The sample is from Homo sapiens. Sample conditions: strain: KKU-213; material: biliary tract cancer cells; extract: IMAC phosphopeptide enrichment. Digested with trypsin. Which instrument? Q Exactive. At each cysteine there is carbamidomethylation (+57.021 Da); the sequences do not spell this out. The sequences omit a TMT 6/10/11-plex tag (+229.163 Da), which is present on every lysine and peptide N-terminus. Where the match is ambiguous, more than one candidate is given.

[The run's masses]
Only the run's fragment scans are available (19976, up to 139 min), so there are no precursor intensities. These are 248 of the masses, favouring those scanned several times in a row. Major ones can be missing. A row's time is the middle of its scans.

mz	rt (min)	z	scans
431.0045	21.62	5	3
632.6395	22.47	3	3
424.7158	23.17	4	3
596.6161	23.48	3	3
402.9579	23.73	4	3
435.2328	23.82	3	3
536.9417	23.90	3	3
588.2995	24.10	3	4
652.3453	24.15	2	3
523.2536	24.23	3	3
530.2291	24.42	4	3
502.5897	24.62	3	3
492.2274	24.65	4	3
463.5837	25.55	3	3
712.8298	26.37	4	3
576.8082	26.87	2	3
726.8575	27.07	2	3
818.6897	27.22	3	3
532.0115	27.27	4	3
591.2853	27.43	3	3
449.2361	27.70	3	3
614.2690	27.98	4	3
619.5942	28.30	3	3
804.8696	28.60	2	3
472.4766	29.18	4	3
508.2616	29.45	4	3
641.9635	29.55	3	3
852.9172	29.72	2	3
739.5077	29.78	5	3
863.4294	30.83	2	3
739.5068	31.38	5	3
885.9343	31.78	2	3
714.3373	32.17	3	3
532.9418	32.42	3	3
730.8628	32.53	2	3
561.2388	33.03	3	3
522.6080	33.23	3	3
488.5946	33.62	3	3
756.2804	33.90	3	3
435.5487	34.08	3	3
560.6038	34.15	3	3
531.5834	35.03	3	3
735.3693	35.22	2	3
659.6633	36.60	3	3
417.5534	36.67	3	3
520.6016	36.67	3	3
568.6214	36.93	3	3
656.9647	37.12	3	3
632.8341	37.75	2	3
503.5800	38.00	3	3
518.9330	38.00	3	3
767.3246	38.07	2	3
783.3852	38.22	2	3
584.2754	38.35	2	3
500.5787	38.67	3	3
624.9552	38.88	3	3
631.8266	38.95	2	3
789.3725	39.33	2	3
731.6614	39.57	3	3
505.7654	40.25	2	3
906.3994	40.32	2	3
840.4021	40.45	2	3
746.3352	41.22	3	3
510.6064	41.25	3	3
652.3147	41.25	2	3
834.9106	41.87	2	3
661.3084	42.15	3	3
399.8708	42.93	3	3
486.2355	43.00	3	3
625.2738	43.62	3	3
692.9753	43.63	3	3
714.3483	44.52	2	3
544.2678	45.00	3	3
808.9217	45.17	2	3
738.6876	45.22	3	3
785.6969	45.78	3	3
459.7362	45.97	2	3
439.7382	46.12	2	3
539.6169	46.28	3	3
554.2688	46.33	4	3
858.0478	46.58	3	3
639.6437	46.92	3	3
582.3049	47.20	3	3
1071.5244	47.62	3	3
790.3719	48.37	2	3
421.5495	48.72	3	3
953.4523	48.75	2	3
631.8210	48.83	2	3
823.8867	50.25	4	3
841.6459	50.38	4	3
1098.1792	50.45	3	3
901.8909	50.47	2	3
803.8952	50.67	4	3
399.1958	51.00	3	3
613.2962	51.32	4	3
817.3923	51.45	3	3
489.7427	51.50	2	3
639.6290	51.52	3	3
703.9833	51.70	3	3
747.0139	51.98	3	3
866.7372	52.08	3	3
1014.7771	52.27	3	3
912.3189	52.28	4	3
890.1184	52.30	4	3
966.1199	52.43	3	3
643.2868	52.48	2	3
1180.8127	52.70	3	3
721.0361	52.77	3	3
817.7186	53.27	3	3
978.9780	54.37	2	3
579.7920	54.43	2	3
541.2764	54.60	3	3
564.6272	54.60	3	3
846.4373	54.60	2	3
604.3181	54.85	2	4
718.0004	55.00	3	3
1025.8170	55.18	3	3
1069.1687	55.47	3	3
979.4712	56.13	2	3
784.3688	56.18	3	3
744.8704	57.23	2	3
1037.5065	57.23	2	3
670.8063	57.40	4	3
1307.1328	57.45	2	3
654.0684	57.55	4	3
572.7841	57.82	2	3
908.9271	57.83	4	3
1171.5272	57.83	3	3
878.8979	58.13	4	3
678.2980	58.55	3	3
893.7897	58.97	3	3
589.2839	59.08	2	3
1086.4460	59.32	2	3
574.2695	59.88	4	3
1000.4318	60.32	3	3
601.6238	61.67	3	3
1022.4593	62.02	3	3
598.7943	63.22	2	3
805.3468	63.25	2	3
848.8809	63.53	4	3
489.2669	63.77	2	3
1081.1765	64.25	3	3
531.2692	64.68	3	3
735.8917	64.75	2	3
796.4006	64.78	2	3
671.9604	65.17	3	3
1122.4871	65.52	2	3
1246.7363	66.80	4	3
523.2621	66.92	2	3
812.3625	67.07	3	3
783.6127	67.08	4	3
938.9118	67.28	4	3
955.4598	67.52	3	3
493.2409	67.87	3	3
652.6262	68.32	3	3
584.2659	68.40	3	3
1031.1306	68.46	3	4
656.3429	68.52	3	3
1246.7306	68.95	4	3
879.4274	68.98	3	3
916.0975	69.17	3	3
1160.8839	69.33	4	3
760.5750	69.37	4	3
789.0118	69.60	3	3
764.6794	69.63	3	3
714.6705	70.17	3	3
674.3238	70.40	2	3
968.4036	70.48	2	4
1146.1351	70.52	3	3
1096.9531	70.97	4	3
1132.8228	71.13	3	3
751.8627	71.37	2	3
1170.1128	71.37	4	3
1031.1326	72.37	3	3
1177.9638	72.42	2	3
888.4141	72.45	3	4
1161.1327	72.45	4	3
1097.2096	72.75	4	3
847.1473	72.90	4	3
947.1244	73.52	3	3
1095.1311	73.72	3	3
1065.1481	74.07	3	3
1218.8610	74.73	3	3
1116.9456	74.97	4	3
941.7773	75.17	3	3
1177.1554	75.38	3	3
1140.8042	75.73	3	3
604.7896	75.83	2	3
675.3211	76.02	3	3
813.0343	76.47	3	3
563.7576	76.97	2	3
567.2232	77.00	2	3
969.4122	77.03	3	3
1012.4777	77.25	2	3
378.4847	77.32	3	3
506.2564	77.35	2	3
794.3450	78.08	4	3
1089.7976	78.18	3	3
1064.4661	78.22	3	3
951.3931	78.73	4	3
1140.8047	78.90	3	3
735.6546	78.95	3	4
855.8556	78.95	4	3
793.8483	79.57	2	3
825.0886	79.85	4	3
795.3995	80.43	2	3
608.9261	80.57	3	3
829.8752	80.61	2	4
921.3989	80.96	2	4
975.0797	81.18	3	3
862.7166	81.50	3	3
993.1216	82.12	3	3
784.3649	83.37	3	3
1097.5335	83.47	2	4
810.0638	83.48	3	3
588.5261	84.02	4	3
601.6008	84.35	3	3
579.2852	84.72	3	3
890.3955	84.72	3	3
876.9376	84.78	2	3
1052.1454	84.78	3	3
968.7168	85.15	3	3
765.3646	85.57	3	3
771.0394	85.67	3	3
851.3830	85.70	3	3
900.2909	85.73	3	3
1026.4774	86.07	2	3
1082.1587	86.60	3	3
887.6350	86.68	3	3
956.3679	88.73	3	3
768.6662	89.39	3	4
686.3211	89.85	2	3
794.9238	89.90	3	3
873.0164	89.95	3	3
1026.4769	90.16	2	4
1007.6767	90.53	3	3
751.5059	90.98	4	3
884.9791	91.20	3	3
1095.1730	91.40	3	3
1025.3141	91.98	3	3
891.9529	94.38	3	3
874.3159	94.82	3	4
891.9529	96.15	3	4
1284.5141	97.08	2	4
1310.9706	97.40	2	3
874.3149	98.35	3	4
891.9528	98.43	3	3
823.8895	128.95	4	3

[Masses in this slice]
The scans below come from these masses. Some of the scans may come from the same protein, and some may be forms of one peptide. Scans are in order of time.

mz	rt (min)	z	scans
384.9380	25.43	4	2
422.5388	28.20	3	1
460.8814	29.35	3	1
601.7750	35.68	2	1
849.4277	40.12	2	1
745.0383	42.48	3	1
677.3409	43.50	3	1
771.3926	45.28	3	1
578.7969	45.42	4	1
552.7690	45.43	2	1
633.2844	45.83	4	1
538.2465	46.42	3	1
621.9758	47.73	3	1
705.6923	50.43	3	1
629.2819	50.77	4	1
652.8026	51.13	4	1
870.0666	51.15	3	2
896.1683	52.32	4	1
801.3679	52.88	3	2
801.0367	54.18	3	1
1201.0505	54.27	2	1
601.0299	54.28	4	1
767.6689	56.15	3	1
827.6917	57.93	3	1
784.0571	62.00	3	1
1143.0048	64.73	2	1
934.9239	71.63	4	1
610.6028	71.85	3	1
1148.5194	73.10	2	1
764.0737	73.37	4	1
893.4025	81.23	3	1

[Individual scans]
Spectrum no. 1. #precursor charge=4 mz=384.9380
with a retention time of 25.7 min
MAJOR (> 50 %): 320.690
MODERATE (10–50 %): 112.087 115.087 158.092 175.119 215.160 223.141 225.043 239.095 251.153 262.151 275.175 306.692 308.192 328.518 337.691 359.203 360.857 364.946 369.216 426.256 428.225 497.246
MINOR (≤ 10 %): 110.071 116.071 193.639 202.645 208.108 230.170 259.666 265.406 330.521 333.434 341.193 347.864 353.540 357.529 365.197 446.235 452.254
Interpretation: RDRPPCS[Phospho]PSR [very high]
Peaks accounted for: 320.690 [b3-NH3++]; 175.119 [y1]; 359.203 [y3]; 369.216 [b4-NH3++]; 262.151 [y2]; 251.153 [b2++]; 112.087 [imm. R-NH3]; 158.092 [y1-NH3]; 428.225 [y4-H3PO4]; 426.256 [b5++]; 341.193 [y3-H2O]; 230.170 [intact tag]; 193.639 [b1++]

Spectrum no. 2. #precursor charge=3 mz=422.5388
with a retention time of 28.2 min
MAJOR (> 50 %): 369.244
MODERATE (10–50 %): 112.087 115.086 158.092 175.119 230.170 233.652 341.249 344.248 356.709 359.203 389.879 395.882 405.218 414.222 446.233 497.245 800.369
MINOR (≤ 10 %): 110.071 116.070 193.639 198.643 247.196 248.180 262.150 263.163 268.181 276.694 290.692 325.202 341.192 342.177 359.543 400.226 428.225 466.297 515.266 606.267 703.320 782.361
Relative to scan 1, the neutral mass is about 271.13 Da lighter. Recurring here: that scan's b1++, y1, y2 and y3. Shifted by that mass, divided by the ion's charge: that scan's b5++ to 290.692 (b3++ here).
Interpretation: RPPCS[Phospho]PSR [very high]
Peaks accounted for: 175.119 [y1]; 359.203 [y3]; 233.652 [b2-NH3++]; 389.879 [precursor-H3PO4+++]; 112.087 [imm. R-NH3]; 158.092 [y1-NH3]; 230.170 [intact tag]; 405.218 [b5-H3PO4++]; 428.225 [y4-H3PO4]; 782.361 [y7-H3PO4]; 466.297 [b2-NH3]; 193.639 [b1++]; 262.150 [y2]; 341.192 [y3-H2O]; 290.692 [b3++]; 342.177 [y3-NH3]

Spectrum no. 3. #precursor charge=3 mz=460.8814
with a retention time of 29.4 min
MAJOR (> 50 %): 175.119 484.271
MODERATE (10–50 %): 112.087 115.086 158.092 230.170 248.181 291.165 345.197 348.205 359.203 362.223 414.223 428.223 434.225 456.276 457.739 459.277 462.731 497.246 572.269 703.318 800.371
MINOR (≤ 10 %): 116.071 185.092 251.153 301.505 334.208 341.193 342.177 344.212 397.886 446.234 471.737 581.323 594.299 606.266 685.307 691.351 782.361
Relative to scan 2, this peptide measures about 115.03 Da heavier. Shared peaks include scan 2's y1 and y3. Moved by the same mass, divided by the ion's charge: that scan's b1++ to 251.153 (b2++ here), b3++ to 348.205 (b4++ here).
Interpretation: DRPPCS[Phospho]PSR [very high]
Peaks accounted for: 484.271 [b2-NH3]; 175.119 [y1]; 359.203 [y3]; 428.223 [b5++]; 112.087 [imm. R-NH3]; 291.165 [b3-NH3++]; 462.731 [b6-H3PO4++]; 345.197 [b1]; 230.170 [intact tag]; 158.092 [y1-NH3]; 348.205 [b4++]; 782.361 [y7-H3PO4]; 342.177 [y3-NH3]; 685.307 [y6-H3PO4]; 251.153 [b2++]; 341.193 [y3-H2O]; 581.323 [b3-NH3]; 185.092 [internal PS]

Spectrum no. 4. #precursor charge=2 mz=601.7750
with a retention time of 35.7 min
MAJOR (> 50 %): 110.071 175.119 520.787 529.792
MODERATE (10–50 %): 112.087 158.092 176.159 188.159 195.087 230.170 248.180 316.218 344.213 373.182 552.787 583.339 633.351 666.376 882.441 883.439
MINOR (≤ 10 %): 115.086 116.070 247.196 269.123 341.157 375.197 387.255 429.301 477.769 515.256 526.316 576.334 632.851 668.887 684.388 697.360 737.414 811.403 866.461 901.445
Interpretation: NLS[Phospho]GM[Oxidation]AER [very high]
Peaks accounted for: 175.119 [y1]; 230.170 [intact tag]; 344.213 [b1]; 158.092 [y1-NH3]; 316.218 [a1]; 583.339 [b4-H3PO4]; 112.087 [imm. R-NH3]; 552.787 [precursor-H3PO4++]; 515.256 [y5-CH4SO]; 375.197 [y3]; 526.316 [b3-H3PO4]; 429.301 [a2]

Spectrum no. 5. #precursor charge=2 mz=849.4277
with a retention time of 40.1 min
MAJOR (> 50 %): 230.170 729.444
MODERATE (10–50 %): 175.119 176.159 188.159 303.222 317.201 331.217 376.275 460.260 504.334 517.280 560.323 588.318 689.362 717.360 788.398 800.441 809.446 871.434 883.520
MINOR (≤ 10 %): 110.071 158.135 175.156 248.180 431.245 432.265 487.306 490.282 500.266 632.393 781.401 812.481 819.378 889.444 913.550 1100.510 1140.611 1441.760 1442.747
Interpretation: TEGAEAT[Phospho]PGAQK [very high]
Peaks accounted for: 230.170 [intact tag]; 729.444 [y5]; 717.360 [b5]; 871.434 [b7-H3PO4]; 376.275 [y1]; 588.318 [b4]; 460.260 [b2]; 800.441 [precursor-H3PO4++]; 788.398 [b6]; 331.217 [b1]; 689.362 [a5]; 517.280 [b3]; 560.323 [a4]; 504.334 [y2]; 303.222 [a1]; 883.520 [y7-H3PO4]; 432.265 [a2]; 632.393 [y4]; 812.481 [y6-H3PO4]; 1140.611 [y10-H3PO4]; 487.306 [y2-NH3]

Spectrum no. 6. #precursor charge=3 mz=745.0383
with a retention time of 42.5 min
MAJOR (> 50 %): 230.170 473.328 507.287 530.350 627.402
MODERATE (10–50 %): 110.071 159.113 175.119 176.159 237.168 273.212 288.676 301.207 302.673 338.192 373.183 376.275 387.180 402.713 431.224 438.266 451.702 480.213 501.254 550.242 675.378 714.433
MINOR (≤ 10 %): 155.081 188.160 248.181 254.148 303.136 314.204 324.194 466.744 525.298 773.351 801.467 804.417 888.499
Interpretation: AHS[Phospho]PAEGASVESSSPGPK [very high]
Peaks accounted for: 627.402 [y4]; 507.287 [b3-H3PO4]; 230.170 [intact tag]; 473.328 [y2]; 530.350 [y3]; 376.275 [y1]; 550.242 [b9-H2O++]; 431.224 [b7-H3PO4++]; 480.213 [b7++]; 451.702 [b6++]; 402.713 [b6-H3PO4++]; 438.266 [b2]; 387.180 [b5++]; 301.207 [b1]; 302.673 [b4-H3PO4++]; 714.433 [y5]; 338.192 [b5-H3PO4++]; 110.071 [imm. H]; 237.168 [y2++]; 675.378 [b5-H3PO4]; 273.212 [a1]; 155.081 [internal PG]; 888.499 [y7]; 254.148 [b3-H3PO4++]; 801.467 [y6]; 303.136 [b3++]; 314.204 [y4++]; 804.417 [b6-H3PO4]; 773.351 [b5]; 466.744 [b8-H3PO4++]

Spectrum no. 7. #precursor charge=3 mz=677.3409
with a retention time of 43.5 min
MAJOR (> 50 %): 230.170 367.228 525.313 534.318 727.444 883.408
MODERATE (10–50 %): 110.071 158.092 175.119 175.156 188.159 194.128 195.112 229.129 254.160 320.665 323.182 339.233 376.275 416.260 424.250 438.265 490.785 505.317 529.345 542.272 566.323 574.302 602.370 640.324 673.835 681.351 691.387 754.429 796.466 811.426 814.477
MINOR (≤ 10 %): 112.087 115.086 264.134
Interpretation: HAQDSDPRS[Phospho]PTLGIAR [very high]
Peaks accounted for: 230.170 [intact tag]; 883.408 [b6]; 525.313 [y10-H3PO4++]; 727.444 [y7]; 367.228 [b1]; 175.119 [y1]; 681.351 [b4]; 254.160 [internal PR]; 796.466 [y8-H3PO4]; 438.265 [b2]; 339.233 [a1]; 416.260 [y4]; 158.092 [y1-NH3]; 110.071 [imm. H]; 574.302 [y10++]; 529.345 [y5]; 229.129 [y2-NH3]; 566.323 [b3]; 112.087 [imm. R-NH3]

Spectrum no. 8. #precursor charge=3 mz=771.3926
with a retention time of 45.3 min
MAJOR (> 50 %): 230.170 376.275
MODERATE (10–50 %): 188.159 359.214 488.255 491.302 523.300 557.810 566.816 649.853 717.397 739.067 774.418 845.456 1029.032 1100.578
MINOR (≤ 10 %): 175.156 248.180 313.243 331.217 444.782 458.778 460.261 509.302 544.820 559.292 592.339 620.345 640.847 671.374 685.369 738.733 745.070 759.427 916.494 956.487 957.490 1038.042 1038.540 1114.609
Interpretation: EEAKES[Phospho]PSAAGPEDK [very high]
Peaks accounted for: 230.170 [intact tag]; 376.275 [y1]; 557.810 [b6-H3PO4++]; 774.418 [y5]; 488.255 [b2]; 717.397 [y4]; 491.302 [y2]; 1100.578 [y9]; 845.456 [y6]; 359.214 [b1]; 523.300 [b5++]; 649.853 [b8-H3PO4++]; 739.067 [precursor-H3PO4+++ iso1]; 685.369 [b9-H3PO4++]; 458.778 [b4++]; 331.217 [a1]; 559.292 [b3]; 620.345 [y3]; 738.733 [precursor-H3PO4+++]; 916.494 [y7]; 460.261 [a2]; 1114.609 [b6-H3PO4]

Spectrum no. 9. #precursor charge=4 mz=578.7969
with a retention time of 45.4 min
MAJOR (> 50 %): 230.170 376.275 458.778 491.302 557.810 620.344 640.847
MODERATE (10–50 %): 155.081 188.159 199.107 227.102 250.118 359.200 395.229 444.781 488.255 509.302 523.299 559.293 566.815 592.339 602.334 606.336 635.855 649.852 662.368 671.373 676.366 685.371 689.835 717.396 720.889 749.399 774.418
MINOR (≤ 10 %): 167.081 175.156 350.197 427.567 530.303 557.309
Same neutral mass as scan 8, in a different charge state and at about the same time. Recurring here: that scan's b3, b4++, b5++, y1, y2, y3, y4 and y5.
Interpretation: EEAKES[Phospho]PSAAGPEDK [high]
Peaks accounted for: 557.810 [b6-H3PO4++]; 376.275 [y1]; 620.344 [y3]; 491.302 [y2]; 230.170 [intact tag]; 458.778 [b4++]; 602.334 [y3-H2O]; 649.852 [b8-H3PO4++]; 359.200 [y4++]; 717.396 [y4]; 685.371 [b9-H3PO4++]; 523.299 [b5++]; 689.835 [b8-H2O++]; 199.107 [internal PE-CO]; 774.418 [y5]; 155.081 [internal GP]; 488.255 [b2]; 227.102 [internal PE]; 749.399 [b11-H3PO4++]; 606.336 [b7-H3PO4++]; 559.293 [b3]; 720.889 [b10-H3PO4++]; 350.197 [y4-H2O++]

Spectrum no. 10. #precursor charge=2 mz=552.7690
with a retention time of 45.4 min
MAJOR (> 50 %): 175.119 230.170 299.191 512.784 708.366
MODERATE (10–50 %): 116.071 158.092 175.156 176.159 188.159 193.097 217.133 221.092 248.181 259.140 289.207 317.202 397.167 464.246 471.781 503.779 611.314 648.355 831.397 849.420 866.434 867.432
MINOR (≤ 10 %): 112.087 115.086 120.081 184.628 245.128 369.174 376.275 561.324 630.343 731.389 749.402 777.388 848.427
Interpretation: S[Phospho]PFSTTR [very high]
Peaks accounted for: 230.170 [intact tag]; 708.366 [y6]; 175.119 [y1]; 503.779 [precursor-H3PO4++]; 158.092 [y1-NH3]; 397.167 [b1]; 611.314 [y5]; 259.140 [y2-NH3]; 464.246 [y4]; 120.081 [imm. F]; 112.087 [imm. R-NH3]; 630.343 [b4-H3PO4]; 731.389 [b5-H3PO4]; 369.174 [a1]

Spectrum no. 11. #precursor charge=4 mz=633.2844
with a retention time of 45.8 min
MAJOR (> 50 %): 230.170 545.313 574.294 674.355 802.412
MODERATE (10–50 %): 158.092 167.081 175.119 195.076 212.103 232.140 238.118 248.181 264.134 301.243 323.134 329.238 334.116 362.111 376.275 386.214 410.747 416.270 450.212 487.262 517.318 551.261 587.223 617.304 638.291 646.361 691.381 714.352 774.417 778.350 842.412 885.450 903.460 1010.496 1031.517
Interpretation: VSEEQTQPPS[Phospho]PAGAGM[Oxidation]STAM[Oxidation]GR [high]; or VSEEQTQPPSPAGAGM[Oxidation]S[Phospho]TAM[Oxidation]GR [very low]
Positional isomers that this scan does not fully resolve.
Peaks accounted for, taking the likeliest candidate: 674.355 [b4]; 545.313 [b3]; 230.170 [intact tag]; 574.294 [y6-CH4SO]; 802.412 [b5]; 362.111 [internal PPS[Phospho]]; 329.238 [b1]; 416.270 [b2]; 646.361 [a4]; 386.214 [y4-CH4SO]; 638.291 [y6]; 517.318 [a3]; 301.243 [a1]; 487.262 [y5-CH4SO]; 175.119 [y1]; 450.212 [y4]; 885.450 [b6-H2O]; 774.417 [a5]; 903.460 [b6]; 232.140 [y2]; 551.261 [y5]; 1031.517 [b7]; 158.092 [y1-NH3]; 587.223 [internal PPS[Phospho]PAG]; 778.350 [y8-CH4SO]

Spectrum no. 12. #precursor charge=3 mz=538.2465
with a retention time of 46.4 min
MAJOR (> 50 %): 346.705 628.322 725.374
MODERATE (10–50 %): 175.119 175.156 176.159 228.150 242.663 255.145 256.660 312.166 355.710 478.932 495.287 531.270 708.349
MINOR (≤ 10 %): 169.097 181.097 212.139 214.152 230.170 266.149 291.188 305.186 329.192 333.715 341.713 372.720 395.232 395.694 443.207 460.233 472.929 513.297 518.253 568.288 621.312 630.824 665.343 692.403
Interpretation: S[Phospho]RGPT[Phospho]PPAMGPR [very high]
Peaks accounted for: 725.374 [y7]; 628.322 [y6]; 228.150 [b2-H3PO4++]; 531.270 [y5]; 255.145 [y2-NH3]; 312.166 [y3-NH3]; 175.119 [y1]; 256.660 [b3-H3PO4++]; 708.349 [y7-NH3]; 230.170 [intact tag]; 266.149 [internal PPA]; 395.694 [b5-H3PO4++]; 305.186 [b4-H3PO4++]; 169.097 [internal PA]; 443.207 [y4-NH3]; 460.233 [y4]; 329.192 [y3]

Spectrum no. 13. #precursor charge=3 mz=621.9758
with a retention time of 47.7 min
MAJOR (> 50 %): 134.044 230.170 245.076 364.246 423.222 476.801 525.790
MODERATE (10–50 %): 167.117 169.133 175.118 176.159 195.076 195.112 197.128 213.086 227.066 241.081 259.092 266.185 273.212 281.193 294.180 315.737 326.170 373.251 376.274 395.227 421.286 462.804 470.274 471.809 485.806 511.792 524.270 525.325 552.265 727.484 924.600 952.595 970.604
Interpretation: AKS[Phospho]PQPPVEEED [high]
Peaks accounted for: 476.801 [b5-H3PO4++]; 364.246 [b3-H3PO4++]; 525.790 [b5++]; 230.170 [intact tag]; 245.076 [y2-H2O]; 423.222 [internal PPVE]; 134.044 [y1]; 727.484 [b3-H3PO4]; 952.595 [b5-H3PO4]; 241.081 [internal EE-H2O]; 169.133 [internal PV-CO]; 294.180 [internal PPV]; 552.265 [internal PPVEE]; 326.170 [internal PVE]; 259.092 [internal EE]; 525.325 [b6-H3PO4++]; 197.128 [internal PV]; 195.112 [internal PP]; 167.117 [internal PP-CO]; 273.212 [a1]

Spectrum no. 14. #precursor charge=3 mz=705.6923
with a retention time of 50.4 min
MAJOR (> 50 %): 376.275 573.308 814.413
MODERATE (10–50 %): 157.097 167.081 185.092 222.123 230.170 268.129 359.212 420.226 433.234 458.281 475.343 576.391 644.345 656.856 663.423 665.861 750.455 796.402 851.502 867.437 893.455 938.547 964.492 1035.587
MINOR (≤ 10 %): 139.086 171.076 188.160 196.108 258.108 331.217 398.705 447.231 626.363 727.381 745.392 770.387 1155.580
Interpretation: EVDATS[Phospho]PAPSTSSTVK [very high]
Peaks accounted for: 573.308 [b3]; 376.275 [y1]; 814.413 [b6-H3PO4]; 644.345 [b4]; 230.170 [intact tag]; 475.343 [y2]; 663.423 [y4]; 750.455 [y5]; 576.391 [y3]; 359.212 [b1]; 167.081 [internal PS-H2O]; 157.097 [internal PS-CO]; 1035.587 [y8]; 851.502 [y6]; 185.092 [internal PS]; 458.281 [b2]; 727.381 [b5-H2O]; 331.217 [a1]; 745.392 [b5]

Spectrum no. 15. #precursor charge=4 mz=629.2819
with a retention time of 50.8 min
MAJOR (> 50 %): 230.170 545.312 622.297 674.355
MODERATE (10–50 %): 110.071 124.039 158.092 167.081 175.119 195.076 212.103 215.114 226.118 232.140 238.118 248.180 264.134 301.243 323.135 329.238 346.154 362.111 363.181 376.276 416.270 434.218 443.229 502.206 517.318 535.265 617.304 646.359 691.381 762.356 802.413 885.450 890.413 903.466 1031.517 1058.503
Relative to scan 11, the neutral mass is about 16.01 Da lighter. Shared peaks include scan 11's b2, b3, b4, b5, b6, b7, y1 and y2.
Interpretation: VSEEQTQPPS[Phospho]PAGAGM[Oxidation]STAMGR [high]
Peaks accounted for: 674.355 [b4]; 545.312 [b3]; 622.297 [y6]; 230.170 [intact tag]; 802.413 [b5]; 329.238 [b1]; 362.111 [internal PPS[Phospho]]; 434.218 [y4]; 416.270 [b2]; 175.119 [y1]; 890.413 [y10-CH4SO]; 535.265 [y5]; 646.359 [a4]; 762.356 [y8-CH4SO]; 301.243 [a1]; 363.181 [y3]; 1058.503 [y12-CH4SO]; 885.450 [b6-H2O]; 215.114 [y2-NH3]; 232.140 [y2]; 517.318 [a3]; 903.466 [b6]; 158.092 [y1-NH3]; 346.154 [y3-NH3]; 226.118 [internal QP]; 1031.517 [b7]

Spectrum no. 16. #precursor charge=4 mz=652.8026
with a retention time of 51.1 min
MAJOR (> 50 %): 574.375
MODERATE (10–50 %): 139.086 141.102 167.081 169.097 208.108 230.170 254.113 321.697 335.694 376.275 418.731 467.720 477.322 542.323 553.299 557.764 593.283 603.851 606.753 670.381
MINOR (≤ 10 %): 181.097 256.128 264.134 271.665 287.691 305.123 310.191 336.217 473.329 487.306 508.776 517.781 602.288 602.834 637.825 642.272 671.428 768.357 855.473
Interpretation: RSS[Phospho]QPS[Phospho]PT[Phospho]AVPASDSPPTK [very low]; or RSS[Phospho]QPS[Phospho]PTAVPASDS[Phospho]PPTK [very low]; or RS[Phospho]SQPS[Phospho]PT[Phospho]AVPASDSPPTK [very low]; or RS[Phospho]SQPS[Phospho]PTAVPASDS[Phospho]PPTK [very low]
Positional isomers that this scan does not fully resolve.
Peaks accounted for, taking the likeliest candidate: 574.375 [y3]; 376.275 [y1]; 477.322 [y2]; 670.381 [b4-H3PO4]; 230.170 [intact tag]; 335.694 [b4-H3PO4++]; 467.720 [b6-H3PO4++]; 141.102 [internal PA-CO]; 169.097 [internal PA]; 542.323 [b3-H3PO4]; 606.753 [b8-H3PO4++]; 271.665 [b3-H3PO4++]; 671.428 [y4]; 287.691 [y3++]; 336.217 [y4++]; 256.128 [internal PAS]; 768.357 [b4]; 855.473 [y6-H2O]; 642.272 [b9-H3PO4++]

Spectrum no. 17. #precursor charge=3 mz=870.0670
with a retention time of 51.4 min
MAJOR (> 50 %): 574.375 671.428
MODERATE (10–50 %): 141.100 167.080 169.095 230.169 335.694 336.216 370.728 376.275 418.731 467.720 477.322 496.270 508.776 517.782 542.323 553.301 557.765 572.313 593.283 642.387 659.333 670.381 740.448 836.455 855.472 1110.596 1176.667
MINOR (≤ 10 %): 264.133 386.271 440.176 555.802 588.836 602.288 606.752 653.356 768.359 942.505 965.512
Interpretation: RSS[Phospho]QPS[Phospho]PTAVPASDS[Phospho]PPTK [low]; or RS[Phospho]SQPS[Phospho]PTAVPASDS[Phospho]PPTK [low]
Positional isomers that this scan does not fully resolve.
Peaks accounted for, taking the likeliest candidate: 671.428 [y4]; 574.375 [y3]; 670.381 [b4-H3PO4]; 1110.596 [y9-H3PO4]; 376.275 [y1]; 230.169 [intact tag]; 542.323 [b3-H3PO4]; 335.694 [b4-H3PO4++]; 477.322 [y2]; 740.448 [y5-H3PO4]; 467.720 [b6-H3PO4++]; 169.095 [internal PA]; 855.472 [y6-H3PO4]; 336.216 [y4++]; 141.100 [internal PA-CO]; 370.728 [y5-H3PO4++]; 606.752 [b8-H2O++]; 602.288 [b9-H3PO4++]; 768.359 [b4]; 555.802 [y9-H3PO4++]; 386.271 [b1]; 942.505 [y7-H3PO4]

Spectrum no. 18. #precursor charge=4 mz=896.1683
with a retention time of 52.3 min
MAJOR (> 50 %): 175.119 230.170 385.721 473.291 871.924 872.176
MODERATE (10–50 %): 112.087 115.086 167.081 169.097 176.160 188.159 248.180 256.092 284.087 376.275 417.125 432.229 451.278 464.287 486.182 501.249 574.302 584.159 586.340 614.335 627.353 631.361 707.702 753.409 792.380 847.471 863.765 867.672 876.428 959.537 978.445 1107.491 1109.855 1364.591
Interpretation: SDS[Phospho]IRPALNSPVERPSSDQEEGETSAQTER [high]
Peaks accounted for: 230.170 [intact tag]; 175.119 [y1]; 385.721 [b5-H3PO4++]; 432.229 [b2]; 501.249 [b3-H3PO4]; 112.087 [imm. R-NH3]; 978.445 [y9]; 792.380 [y7]; 1364.591 [y12]; 614.335 [b4-H3PO4]; 1107.491 [y10]

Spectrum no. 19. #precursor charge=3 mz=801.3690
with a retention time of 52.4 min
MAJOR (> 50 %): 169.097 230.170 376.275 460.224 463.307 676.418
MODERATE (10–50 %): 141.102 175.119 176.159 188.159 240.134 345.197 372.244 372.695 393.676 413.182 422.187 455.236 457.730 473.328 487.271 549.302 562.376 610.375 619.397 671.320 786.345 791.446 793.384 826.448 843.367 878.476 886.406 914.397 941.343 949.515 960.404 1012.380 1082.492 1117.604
Interpretation: DDQRST[Phospho]PDSTYSESFK isolated at M+1 [moderate]; or DDQRS[Phospho]TPDSTYSESFK isolated at M+1 [very low]
Positional isomers that this scan does not fully resolve.
Peaks accounted for, taking the likeliest candidate: 230.170 [intact tag]; 460.224 [b2]; 376.275 [y1]; 457.730 [b6-H3PO4++]; 610.375 [y3]; 345.197 [b1]; 372.695 [b4++]; 826.448 [y5]

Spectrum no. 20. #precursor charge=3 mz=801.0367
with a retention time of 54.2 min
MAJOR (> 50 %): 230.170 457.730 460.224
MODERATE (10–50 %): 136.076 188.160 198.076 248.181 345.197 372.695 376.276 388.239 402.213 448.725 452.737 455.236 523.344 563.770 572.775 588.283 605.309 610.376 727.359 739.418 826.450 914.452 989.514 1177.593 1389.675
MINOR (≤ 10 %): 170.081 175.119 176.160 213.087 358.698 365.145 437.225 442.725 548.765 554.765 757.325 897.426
Interpretation: DDQRST[Phospho]PDSTYSESFK [high]; or DDQRS[Phospho]TPDSTYSESFK [very low]
Positional isomers that this scan does not fully resolve.
Peaks accounted for, taking the likeliest candidate: 460.224 [b2]; 457.730 [b6-H3PO4++]; 230.170 [intact tag]; 610.376 [y3]; 376.276 [y1]; 826.450 [y5]; 372.695 [b4++]; 523.344 [y2]; 345.197 [b1]; 1177.593 [y8]; 136.076 [imm. Y]; 739.418 [y4]; 727.359 [b4-NH3]; 989.514 [y6]; 588.283 [b3]; 1389.675 [y10]; 563.770 [b8-H3PO4++]; 914.452 [b6-H3PO4]; 213.087 [internal PD]

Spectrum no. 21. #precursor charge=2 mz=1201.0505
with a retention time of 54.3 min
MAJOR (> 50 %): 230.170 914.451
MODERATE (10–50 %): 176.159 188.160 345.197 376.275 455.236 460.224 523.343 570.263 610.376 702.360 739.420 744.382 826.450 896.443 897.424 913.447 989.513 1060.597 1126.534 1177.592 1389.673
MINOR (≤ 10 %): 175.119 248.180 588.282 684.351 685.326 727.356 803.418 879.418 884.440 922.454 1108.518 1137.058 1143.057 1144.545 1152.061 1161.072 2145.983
The same neutral mass as scan 20, at another charge and at about the same time. Recurring here: scan 20's y1, y2, y3, y4, y5, y6, y8 and y10.
Interpretation: DDQRST[Phospho]PDSTYSESFK [high]; or DDQRS[Phospho]TPDSTYSESFK [very low]
Positional isomers that this scan does not fully resolve.
Peaks accounted for, taking the likeliest candidate: 230.170 [intact tag]; 914.451 [b6-H3PO4]; 376.275 [y1]; 610.376 [y3]; 460.224 [b2]; 1177.592 [y8]; 523.343 [y2]; 1389.673 [y10]; 826.450 [y5]; 345.197 [b1]; 744.382 [b4]; 1126.534 [b8-H3PO4]; 989.513 [y6]; 739.420 [y4]; 922.454 [y14-H3PO4++]; 1152.061 [precursor-H3PO4++]; 588.282 [b3]; 727.356 [b4-NH3]

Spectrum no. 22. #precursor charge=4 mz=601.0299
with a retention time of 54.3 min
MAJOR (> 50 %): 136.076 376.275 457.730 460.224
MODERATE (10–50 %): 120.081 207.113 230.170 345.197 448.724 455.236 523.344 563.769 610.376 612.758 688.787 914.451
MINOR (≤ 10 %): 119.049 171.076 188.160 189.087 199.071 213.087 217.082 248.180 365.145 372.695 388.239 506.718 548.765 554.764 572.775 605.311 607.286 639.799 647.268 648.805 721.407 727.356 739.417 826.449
The same neutral mass as scan 20, in a different charge state and at about the same time. Shared peaks include that scan's b1, b2, b4++, y1, y2, y3, y4 and y5.
Interpretation: DDQRST[Phospho]PDSTYSESFK [moderate]; or DDQRS[Phospho]TPDSTYSESFK [very low]
Positional isomers that this scan does not fully resolve.
Peaks accounted for, taking the likeliest candidate: 376.275 [y1]; 136.076 [imm. Y]; 457.730 [b6-H3PO4++]; 460.224 [b2]; 610.376 [y3]; 120.081 [imm. F]; 523.344 [y2]; 230.170 [intact tag]; 914.451 [b6-H3PO4]; 563.769 [b8-H3PO4++]; 612.758 [b8++]; 345.197 [b1]; 372.695 [b4++]; 217.082 [internal SE]; 189.087 [internal ST]; 199.071 [internal SE-H2O]; 739.417 [y4]; 171.076 [internal ST-H2O]; 826.449 [y5]; 647.268 [b9-H2O++]; 213.087 [internal PD]; 721.407 [y4-H2O]; 506.718 [b6++]; 607.286 [b9-H3PO4++]; 727.356 [b4-NH3]

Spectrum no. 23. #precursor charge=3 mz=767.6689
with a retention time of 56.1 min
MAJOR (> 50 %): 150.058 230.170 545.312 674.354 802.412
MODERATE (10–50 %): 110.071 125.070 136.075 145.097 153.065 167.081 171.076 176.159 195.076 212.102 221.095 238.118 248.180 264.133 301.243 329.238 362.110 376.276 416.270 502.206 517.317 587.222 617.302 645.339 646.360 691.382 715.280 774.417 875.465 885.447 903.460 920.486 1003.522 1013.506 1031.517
Relative to scan 15, this peptide measures about 213.11 Da lighter. Recurring here: that scan's b1, b2, b3, b4, b5, b6 and b7.
Interpretation: VSEEQTQPPS[Phospho]PAGAGM[Oxidation]STAM [moderate]; or VSEEQTQPPSPAGAGM[Oxidation]S[Phospho]TAM [very low]; or VSEEQTQPPSPAGAGM[Oxidation]ST[Phospho]AM [very low]
Positional isomers that this scan does not fully resolve.
Peaks accounted for, taking the likeliest candidate: 674.354 [b4]; 545.312 [b3]; 230.170 [intact tag]; 802.412 [b5]; 150.058 [y1]; 329.238 [b1]; 1031.517 [b7]; 885.447 [b6-H2O]; 903.460 [b6]; 362.110 [internal PPS[Phospho]]; 416.270 [b2]; 646.360 [a4]; 517.317 [a3]; 301.243 [a1]; 774.417 [a5]; 221.095 [y2]; 587.222 [internal PPS[Phospho]PAG]; 1013.506 [b7-H2O]; 875.465 [a6]; 1003.522 [a7]

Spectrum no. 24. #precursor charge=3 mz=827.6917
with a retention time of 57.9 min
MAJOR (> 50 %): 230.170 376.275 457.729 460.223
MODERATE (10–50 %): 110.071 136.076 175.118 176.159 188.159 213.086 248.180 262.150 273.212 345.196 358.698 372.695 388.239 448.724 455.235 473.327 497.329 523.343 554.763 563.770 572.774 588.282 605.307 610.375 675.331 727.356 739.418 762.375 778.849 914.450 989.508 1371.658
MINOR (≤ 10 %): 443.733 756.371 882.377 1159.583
Interpretation: DDQRST[Phospho]PDST[Phospho]YSESFK [low]; or DDQRST[Phospho]PDS[Phospho]TYSESFK [low]; or DDQRST[Phospho]PDSTYS[Phospho]ESFK [very low]
Positional isomers that this scan does not fully resolve.
Peaks accounted for, taking the likeliest candidate: 460.223 [b2]; 230.170 [intact tag]; 457.729 [b6-H3PO4++]; 376.275 [y1]; 610.375 [y3]; 345.196 [b1]; 588.282 [b3]; 523.343 [y2]; 372.695 [b4++]; 563.770 [b8-H3PO4++]; 914.450 [b6-H3PO4]; 213.086 [internal PD]; 136.076 [imm. Y]; 739.418 [y4]; 727.356 [b4-NH3]; 989.508 [y6]; 1371.658 [y10-H3PO4]; 1159.583 [y8-H3PO4]

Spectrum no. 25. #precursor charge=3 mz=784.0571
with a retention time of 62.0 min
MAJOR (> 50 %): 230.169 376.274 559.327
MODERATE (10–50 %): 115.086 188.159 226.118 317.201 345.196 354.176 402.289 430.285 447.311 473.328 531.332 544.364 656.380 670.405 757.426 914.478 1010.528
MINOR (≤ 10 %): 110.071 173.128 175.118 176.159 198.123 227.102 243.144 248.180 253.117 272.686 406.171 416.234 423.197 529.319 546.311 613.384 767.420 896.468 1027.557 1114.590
Interpretation: SLEPEPQQSLEDGS[Phospho]PAK [very high]
Peaks accounted for: 559.327 [b3]; 230.169 [intact tag]; 376.274 [y1]; 544.364 [y3]; 226.118 [internal PQ]; 670.405 [y5-H3PO4]; 317.201 [b1]; 430.285 [b2]; 447.311 [y2]; 354.176 [internal PQQ]; 531.332 [a3]; 656.380 [b4]; 1010.528 [b7]; 914.478 [y7-H3PO4]; 402.289 [a2]; 613.384 [y4-H3PO4]; 272.686 [y3++]; 1027.557 [y8-H3PO4]; 198.123 [internal PQ-CO]; 227.102 [internal EP]; 1114.590 [y9-H3PO4]

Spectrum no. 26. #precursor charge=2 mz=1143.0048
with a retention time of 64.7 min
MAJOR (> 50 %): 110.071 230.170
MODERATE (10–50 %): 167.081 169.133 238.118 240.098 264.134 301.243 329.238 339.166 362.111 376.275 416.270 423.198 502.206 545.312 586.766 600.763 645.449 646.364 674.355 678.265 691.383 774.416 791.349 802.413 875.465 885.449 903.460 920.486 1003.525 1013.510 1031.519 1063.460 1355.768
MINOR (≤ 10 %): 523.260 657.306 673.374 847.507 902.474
Against scan 15, this peptide measures about 229.10 Da lighter. Shared peaks include scan 15's b1, b2, b3, b4, b5, b6 and b7.
Interpretation: VSEEQTQPPS[Phospho]PAGAGMSTAM [low]; or VSEEQTQPPSPAGAGMS[Phospho]TAM [very low]; or VSEEQTQPPSPAGAGMST[Phospho]AM [very low]
Positional isomers that this scan does not fully resolve.
Peaks accounted for, taking the likeliest candidate: 230.170 [intact tag]; 802.413 [b5]; 1031.519 [b7]; 674.355 [b4]; 903.460 [b6]; 329.238 [b1]; 545.312 [b3]; 1003.525 [a7]; 885.449 [b6-H2O]; 362.111 [internal PPS[Phospho]]; 301.243 [a1]; 1013.510 [b7-H2O]; 774.416 [a5]; 875.465 [a6]; 646.364 [a4]; 416.270 [b2]

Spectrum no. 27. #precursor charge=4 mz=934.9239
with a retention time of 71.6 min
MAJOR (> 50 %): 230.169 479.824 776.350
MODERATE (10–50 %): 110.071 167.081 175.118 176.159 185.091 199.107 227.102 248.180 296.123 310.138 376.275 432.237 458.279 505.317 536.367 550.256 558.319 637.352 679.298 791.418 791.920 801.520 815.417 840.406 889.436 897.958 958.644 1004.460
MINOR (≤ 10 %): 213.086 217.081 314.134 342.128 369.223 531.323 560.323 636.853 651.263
Interpretation: RGDVHS[Phospho]LLS[Phospho]NPPDPDEPSESTLDIPEGGSSSR [moderate]
Peaks accounted for: 776.350 [y8]; 230.169 [intact tag]; 550.256 [y6]; 110.071 [imm. H]; 558.319 [b3]; 175.118 [y1]; 889.436 [y9]; 1004.460 [y10]; 310.138 [internal PPD]; 840.406 [b13-H3PO4++]; 432.237 [b6-H3PO4++]; 296.123 [internal EPS-H2O]; 679.298 [y7]; 651.263 [internal PPDPDE]; 314.134 [internal EPS]; 342.128 [internal PDE]

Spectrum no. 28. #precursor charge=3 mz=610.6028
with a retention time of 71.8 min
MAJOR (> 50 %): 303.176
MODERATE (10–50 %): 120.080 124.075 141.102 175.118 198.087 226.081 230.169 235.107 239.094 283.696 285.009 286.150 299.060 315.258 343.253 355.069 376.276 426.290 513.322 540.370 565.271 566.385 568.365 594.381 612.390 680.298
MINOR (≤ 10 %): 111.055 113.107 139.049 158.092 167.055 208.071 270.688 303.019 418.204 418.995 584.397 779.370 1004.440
Interpretation: LT[Phospho]SVSS[Phospho]SVDFDQR [very low]; or LT[Phospho]SVSSS[Phospho]VDFDQR [very low]; or LT[Phospho]SVS[Phospho]SSVDFDQR [very low]; or LTS[Phospho]VSS[Phospho]SVDFDQR [very low]
Positional isomers that this scan does not fully resolve.
Peaks accounted for, taking the likeliest candidate: 303.176 [y2]; 680.298 [y5]; 513.322 [b3-H3PO4]; 230.169 [intact tag]; 612.390 [b4-H3PO4]; 343.253 [b1]; 565.271 [y4]; 175.118 [y1]; 426.290 [b2-H3PO4]; 120.080 [imm. F]; 286.150 [y2-NH3]; 315.258 [a1]; 418.204 [y3]; 779.370 [y6]; 158.092 [y1-NH3]

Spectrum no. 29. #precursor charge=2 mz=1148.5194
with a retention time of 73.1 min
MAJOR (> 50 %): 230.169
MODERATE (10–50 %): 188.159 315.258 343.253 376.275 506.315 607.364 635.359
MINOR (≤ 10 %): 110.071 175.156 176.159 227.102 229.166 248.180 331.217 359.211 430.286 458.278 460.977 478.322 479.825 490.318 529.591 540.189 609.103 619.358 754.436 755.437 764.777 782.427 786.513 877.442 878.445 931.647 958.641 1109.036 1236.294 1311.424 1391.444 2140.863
Interpretation: IYEFPET[Phospho]DDEEENK [very high]
Peaks accounted for: 230.169 [intact tag]; 635.359 [b3]; 343.253 [b1]; 315.258 [a1]; 506.315 [b2]; 376.275 [y1]; 607.364 [a3]; 490.318 [y2]; 782.427 [b4]; 619.358 [y3]; 754.436 [a4]; 478.322 [a2]; 878.445 [y5 iso1]; 877.442 [y5]; 227.102 [internal PE]

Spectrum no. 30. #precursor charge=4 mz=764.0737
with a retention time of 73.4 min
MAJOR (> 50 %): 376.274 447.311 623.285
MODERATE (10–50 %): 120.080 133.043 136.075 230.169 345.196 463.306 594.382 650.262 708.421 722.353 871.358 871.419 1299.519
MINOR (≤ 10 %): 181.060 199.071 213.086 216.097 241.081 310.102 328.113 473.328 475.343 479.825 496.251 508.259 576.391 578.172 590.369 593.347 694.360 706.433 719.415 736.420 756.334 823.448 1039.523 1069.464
Interpretation: DYDVYS[Phospho]DN[Deamidated]DICSQESEDNFAK [high]
Peaks accounted for: 623.285 [b3]; 376.274 [y1]; 447.311 [y2]; 722.353 [b4]; 230.169 [intact tag]; 120.080 [imm. F]; 136.075 [imm. Y]; 594.382 [y3]; 1299.519 [b9-H3PO4]; 133.043 [imm. C(cam)]; 345.196 [b1]; 708.421 [y4]; 1069.464 [b7-H3PO4]; 823.448 [y5]; 216.097 [internal SQ]; 1039.523 [y7]; 694.360 [a4]; 508.259 [b2]

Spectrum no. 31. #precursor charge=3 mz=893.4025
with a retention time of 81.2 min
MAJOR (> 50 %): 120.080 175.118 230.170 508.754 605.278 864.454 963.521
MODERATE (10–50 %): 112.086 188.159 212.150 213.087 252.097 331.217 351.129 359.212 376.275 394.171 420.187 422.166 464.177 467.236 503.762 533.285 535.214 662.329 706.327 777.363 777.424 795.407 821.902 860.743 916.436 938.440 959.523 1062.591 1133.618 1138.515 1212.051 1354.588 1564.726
Interpretation: EMDTART[Phospho]PLSEAEFEEIMNR [very high]
Peaks accounted for: 230.170 [intact tag]; 175.118 [y1]; 605.278 [b3]; 508.754 [b7-H3PO4++]; 120.080 [imm. F]; 533.285 [y4]; 706.327 [b4]; 1564.726 [y13]; 467.236 [b6++]; 331.217 [a1]; 662.329 [y5]; 359.212 [b1]; 1138.515 [y9]; 938.440 [y7]; 821.902 [b13-H3PO4++]; 860.743 [precursor-H3PO4+++]; 777.363 [b5]; 916.436 [b6-NH3]; 1354.588 [y11]; 112.086 [imm. R-NH3]

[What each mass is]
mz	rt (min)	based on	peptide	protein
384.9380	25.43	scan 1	RDRPPCS[Phospho]PSR	PTBP3
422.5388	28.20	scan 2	RPPCS[Phospho]PSR	PTBP3
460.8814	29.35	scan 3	DRPPCS[Phospho]PSR	PTBP3
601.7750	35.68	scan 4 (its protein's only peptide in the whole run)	NLS[Phospho]GM[Oxidation]AER	MKRN2 (rests on one peptide)
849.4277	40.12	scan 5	TEGAEAT[Phospho]PGAQK	IFI16
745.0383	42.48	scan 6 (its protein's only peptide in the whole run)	AHS[Phospho]PAEGASVESSSPGPK	FLCN (rests on one peptide)
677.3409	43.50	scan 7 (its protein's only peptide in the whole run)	HAQDSDPRS[Phospho]PTLGIAR	CDCA3 (rests on one peptide)
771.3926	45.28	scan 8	EEAKES[Phospho]PSAAGPEDK	MAP7D1
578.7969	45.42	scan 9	EEAKES[Phospho]PSAAGPEDK	MAP7D1
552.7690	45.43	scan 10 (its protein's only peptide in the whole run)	S[Phospho]PFSTTR	PJA1 (rests on one peptide)
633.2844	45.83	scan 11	VSEEQTQPPS[Phospho]PAGAGM[Oxidation]STAM[Oxidation]GR (site uncertain)	IFI16
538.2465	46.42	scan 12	S[Phospho]RGPT[Phospho]PPAMGPR	MAP7D1
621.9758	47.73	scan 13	AKS[Phospho]PQPPVEEED	HNRNPU
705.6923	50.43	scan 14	EVDATS[Phospho]PAPSTSSTVK	IFI16
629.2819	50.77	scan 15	VSEEQTQPPS[Phospho]PAGAGM[Oxidation]STAMGR	IFI16
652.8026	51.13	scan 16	RSS[Phospho]QPS[Phospho]PT[Phospho]AVPASDSPPTK (site uncertain)	MAP7D1
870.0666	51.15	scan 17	RSS[Phospho]QPS[Phospho]PTAVPASDS[Phospho]PPTK (site uncertain)	MAP7D1
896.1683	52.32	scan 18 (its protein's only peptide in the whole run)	SDS[Phospho]IRPALNSPVERPSSDQEEGETSAQTER	AMFR (rests on one peptide)
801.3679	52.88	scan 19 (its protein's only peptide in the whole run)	DDQRST[Phospho]PDSTYSESFK isolated at M+1 (site uncertain)	GRHL2 (rests on one peptide)
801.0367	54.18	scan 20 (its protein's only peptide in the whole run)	DDQRST[Phospho]PDSTYSESFK (site uncertain)	GRHL2 (rests on one peptide)
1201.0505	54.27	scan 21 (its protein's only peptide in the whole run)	DDQRST[Phospho]PDSTYSESFK (site uncertain)	GRHL2 (rests on one peptide)
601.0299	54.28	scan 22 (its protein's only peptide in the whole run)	DDQRST[Phospho]PDSTYSESFK (site uncertain)	GRHL2 (rests on one peptide)
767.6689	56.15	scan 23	VSEEQTQPPS[Phospho]PAGAGM[Oxidation]STAM (site uncertain)	IFI16
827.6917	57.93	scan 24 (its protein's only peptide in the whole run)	DDQRST[Phospho]PDST[Phospho]YSESFK (site uncertain)	GRHL2 (rests on one peptide)
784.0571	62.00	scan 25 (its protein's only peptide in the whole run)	SLEPEPQQSLEDGS[Phospho]PAK	HID1 (rests on one peptide)
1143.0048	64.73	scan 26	VSEEQTQPPS[Phospho]PAGAGMSTAM (site uncertain)	IFI16
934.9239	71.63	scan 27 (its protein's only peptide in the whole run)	RGDVHS[Phospho]LLS[Phospho]NPPDPDEPSESTLDIPEGGSSSR (uncertain)	ANKIB1, if the peptide is right (rests on one peptide)
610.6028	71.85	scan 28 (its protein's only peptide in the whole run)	LT[Phospho]SVSS[Phospho]SVDFDQR (only a guess)	TMEM63B, if the peptide is right (rests on one peptide)
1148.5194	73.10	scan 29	IYEFPET[Phospho]DDEEENK	SEPTIN7
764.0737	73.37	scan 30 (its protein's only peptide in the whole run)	DYDVYS[Phospho]DN[Deamidated]DICSQESEDNFAK	ZC3H8 (rests on one peptide)
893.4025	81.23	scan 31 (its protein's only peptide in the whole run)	EMDTART[Phospho]PLSEAEFEEIMNR	CPSF6 (rests on one peptide)

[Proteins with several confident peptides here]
- Scans 1, 2 and 3: 3 peptides of Polypyrimidine tract-binding protein 3 (PTBP3, O95758). These scans cover residues 50-59 of its 552 residues.
- Scans 5, 11, 14, 15, 23 and 26: 4 peptides of Gamma-interferon-inducible protein 16 (IFI16, Q16666). These scans cover residues 101-128 and 144-165 of its 785 residues.
- Scans 8, 9, 12, 16 and 17: 3 peptides of MAP7 domain-containing protein 1 (MAP7D1, Q3KQU3). These scans cover residues 93-104, 111-129 and 512-526 of its 841 residues.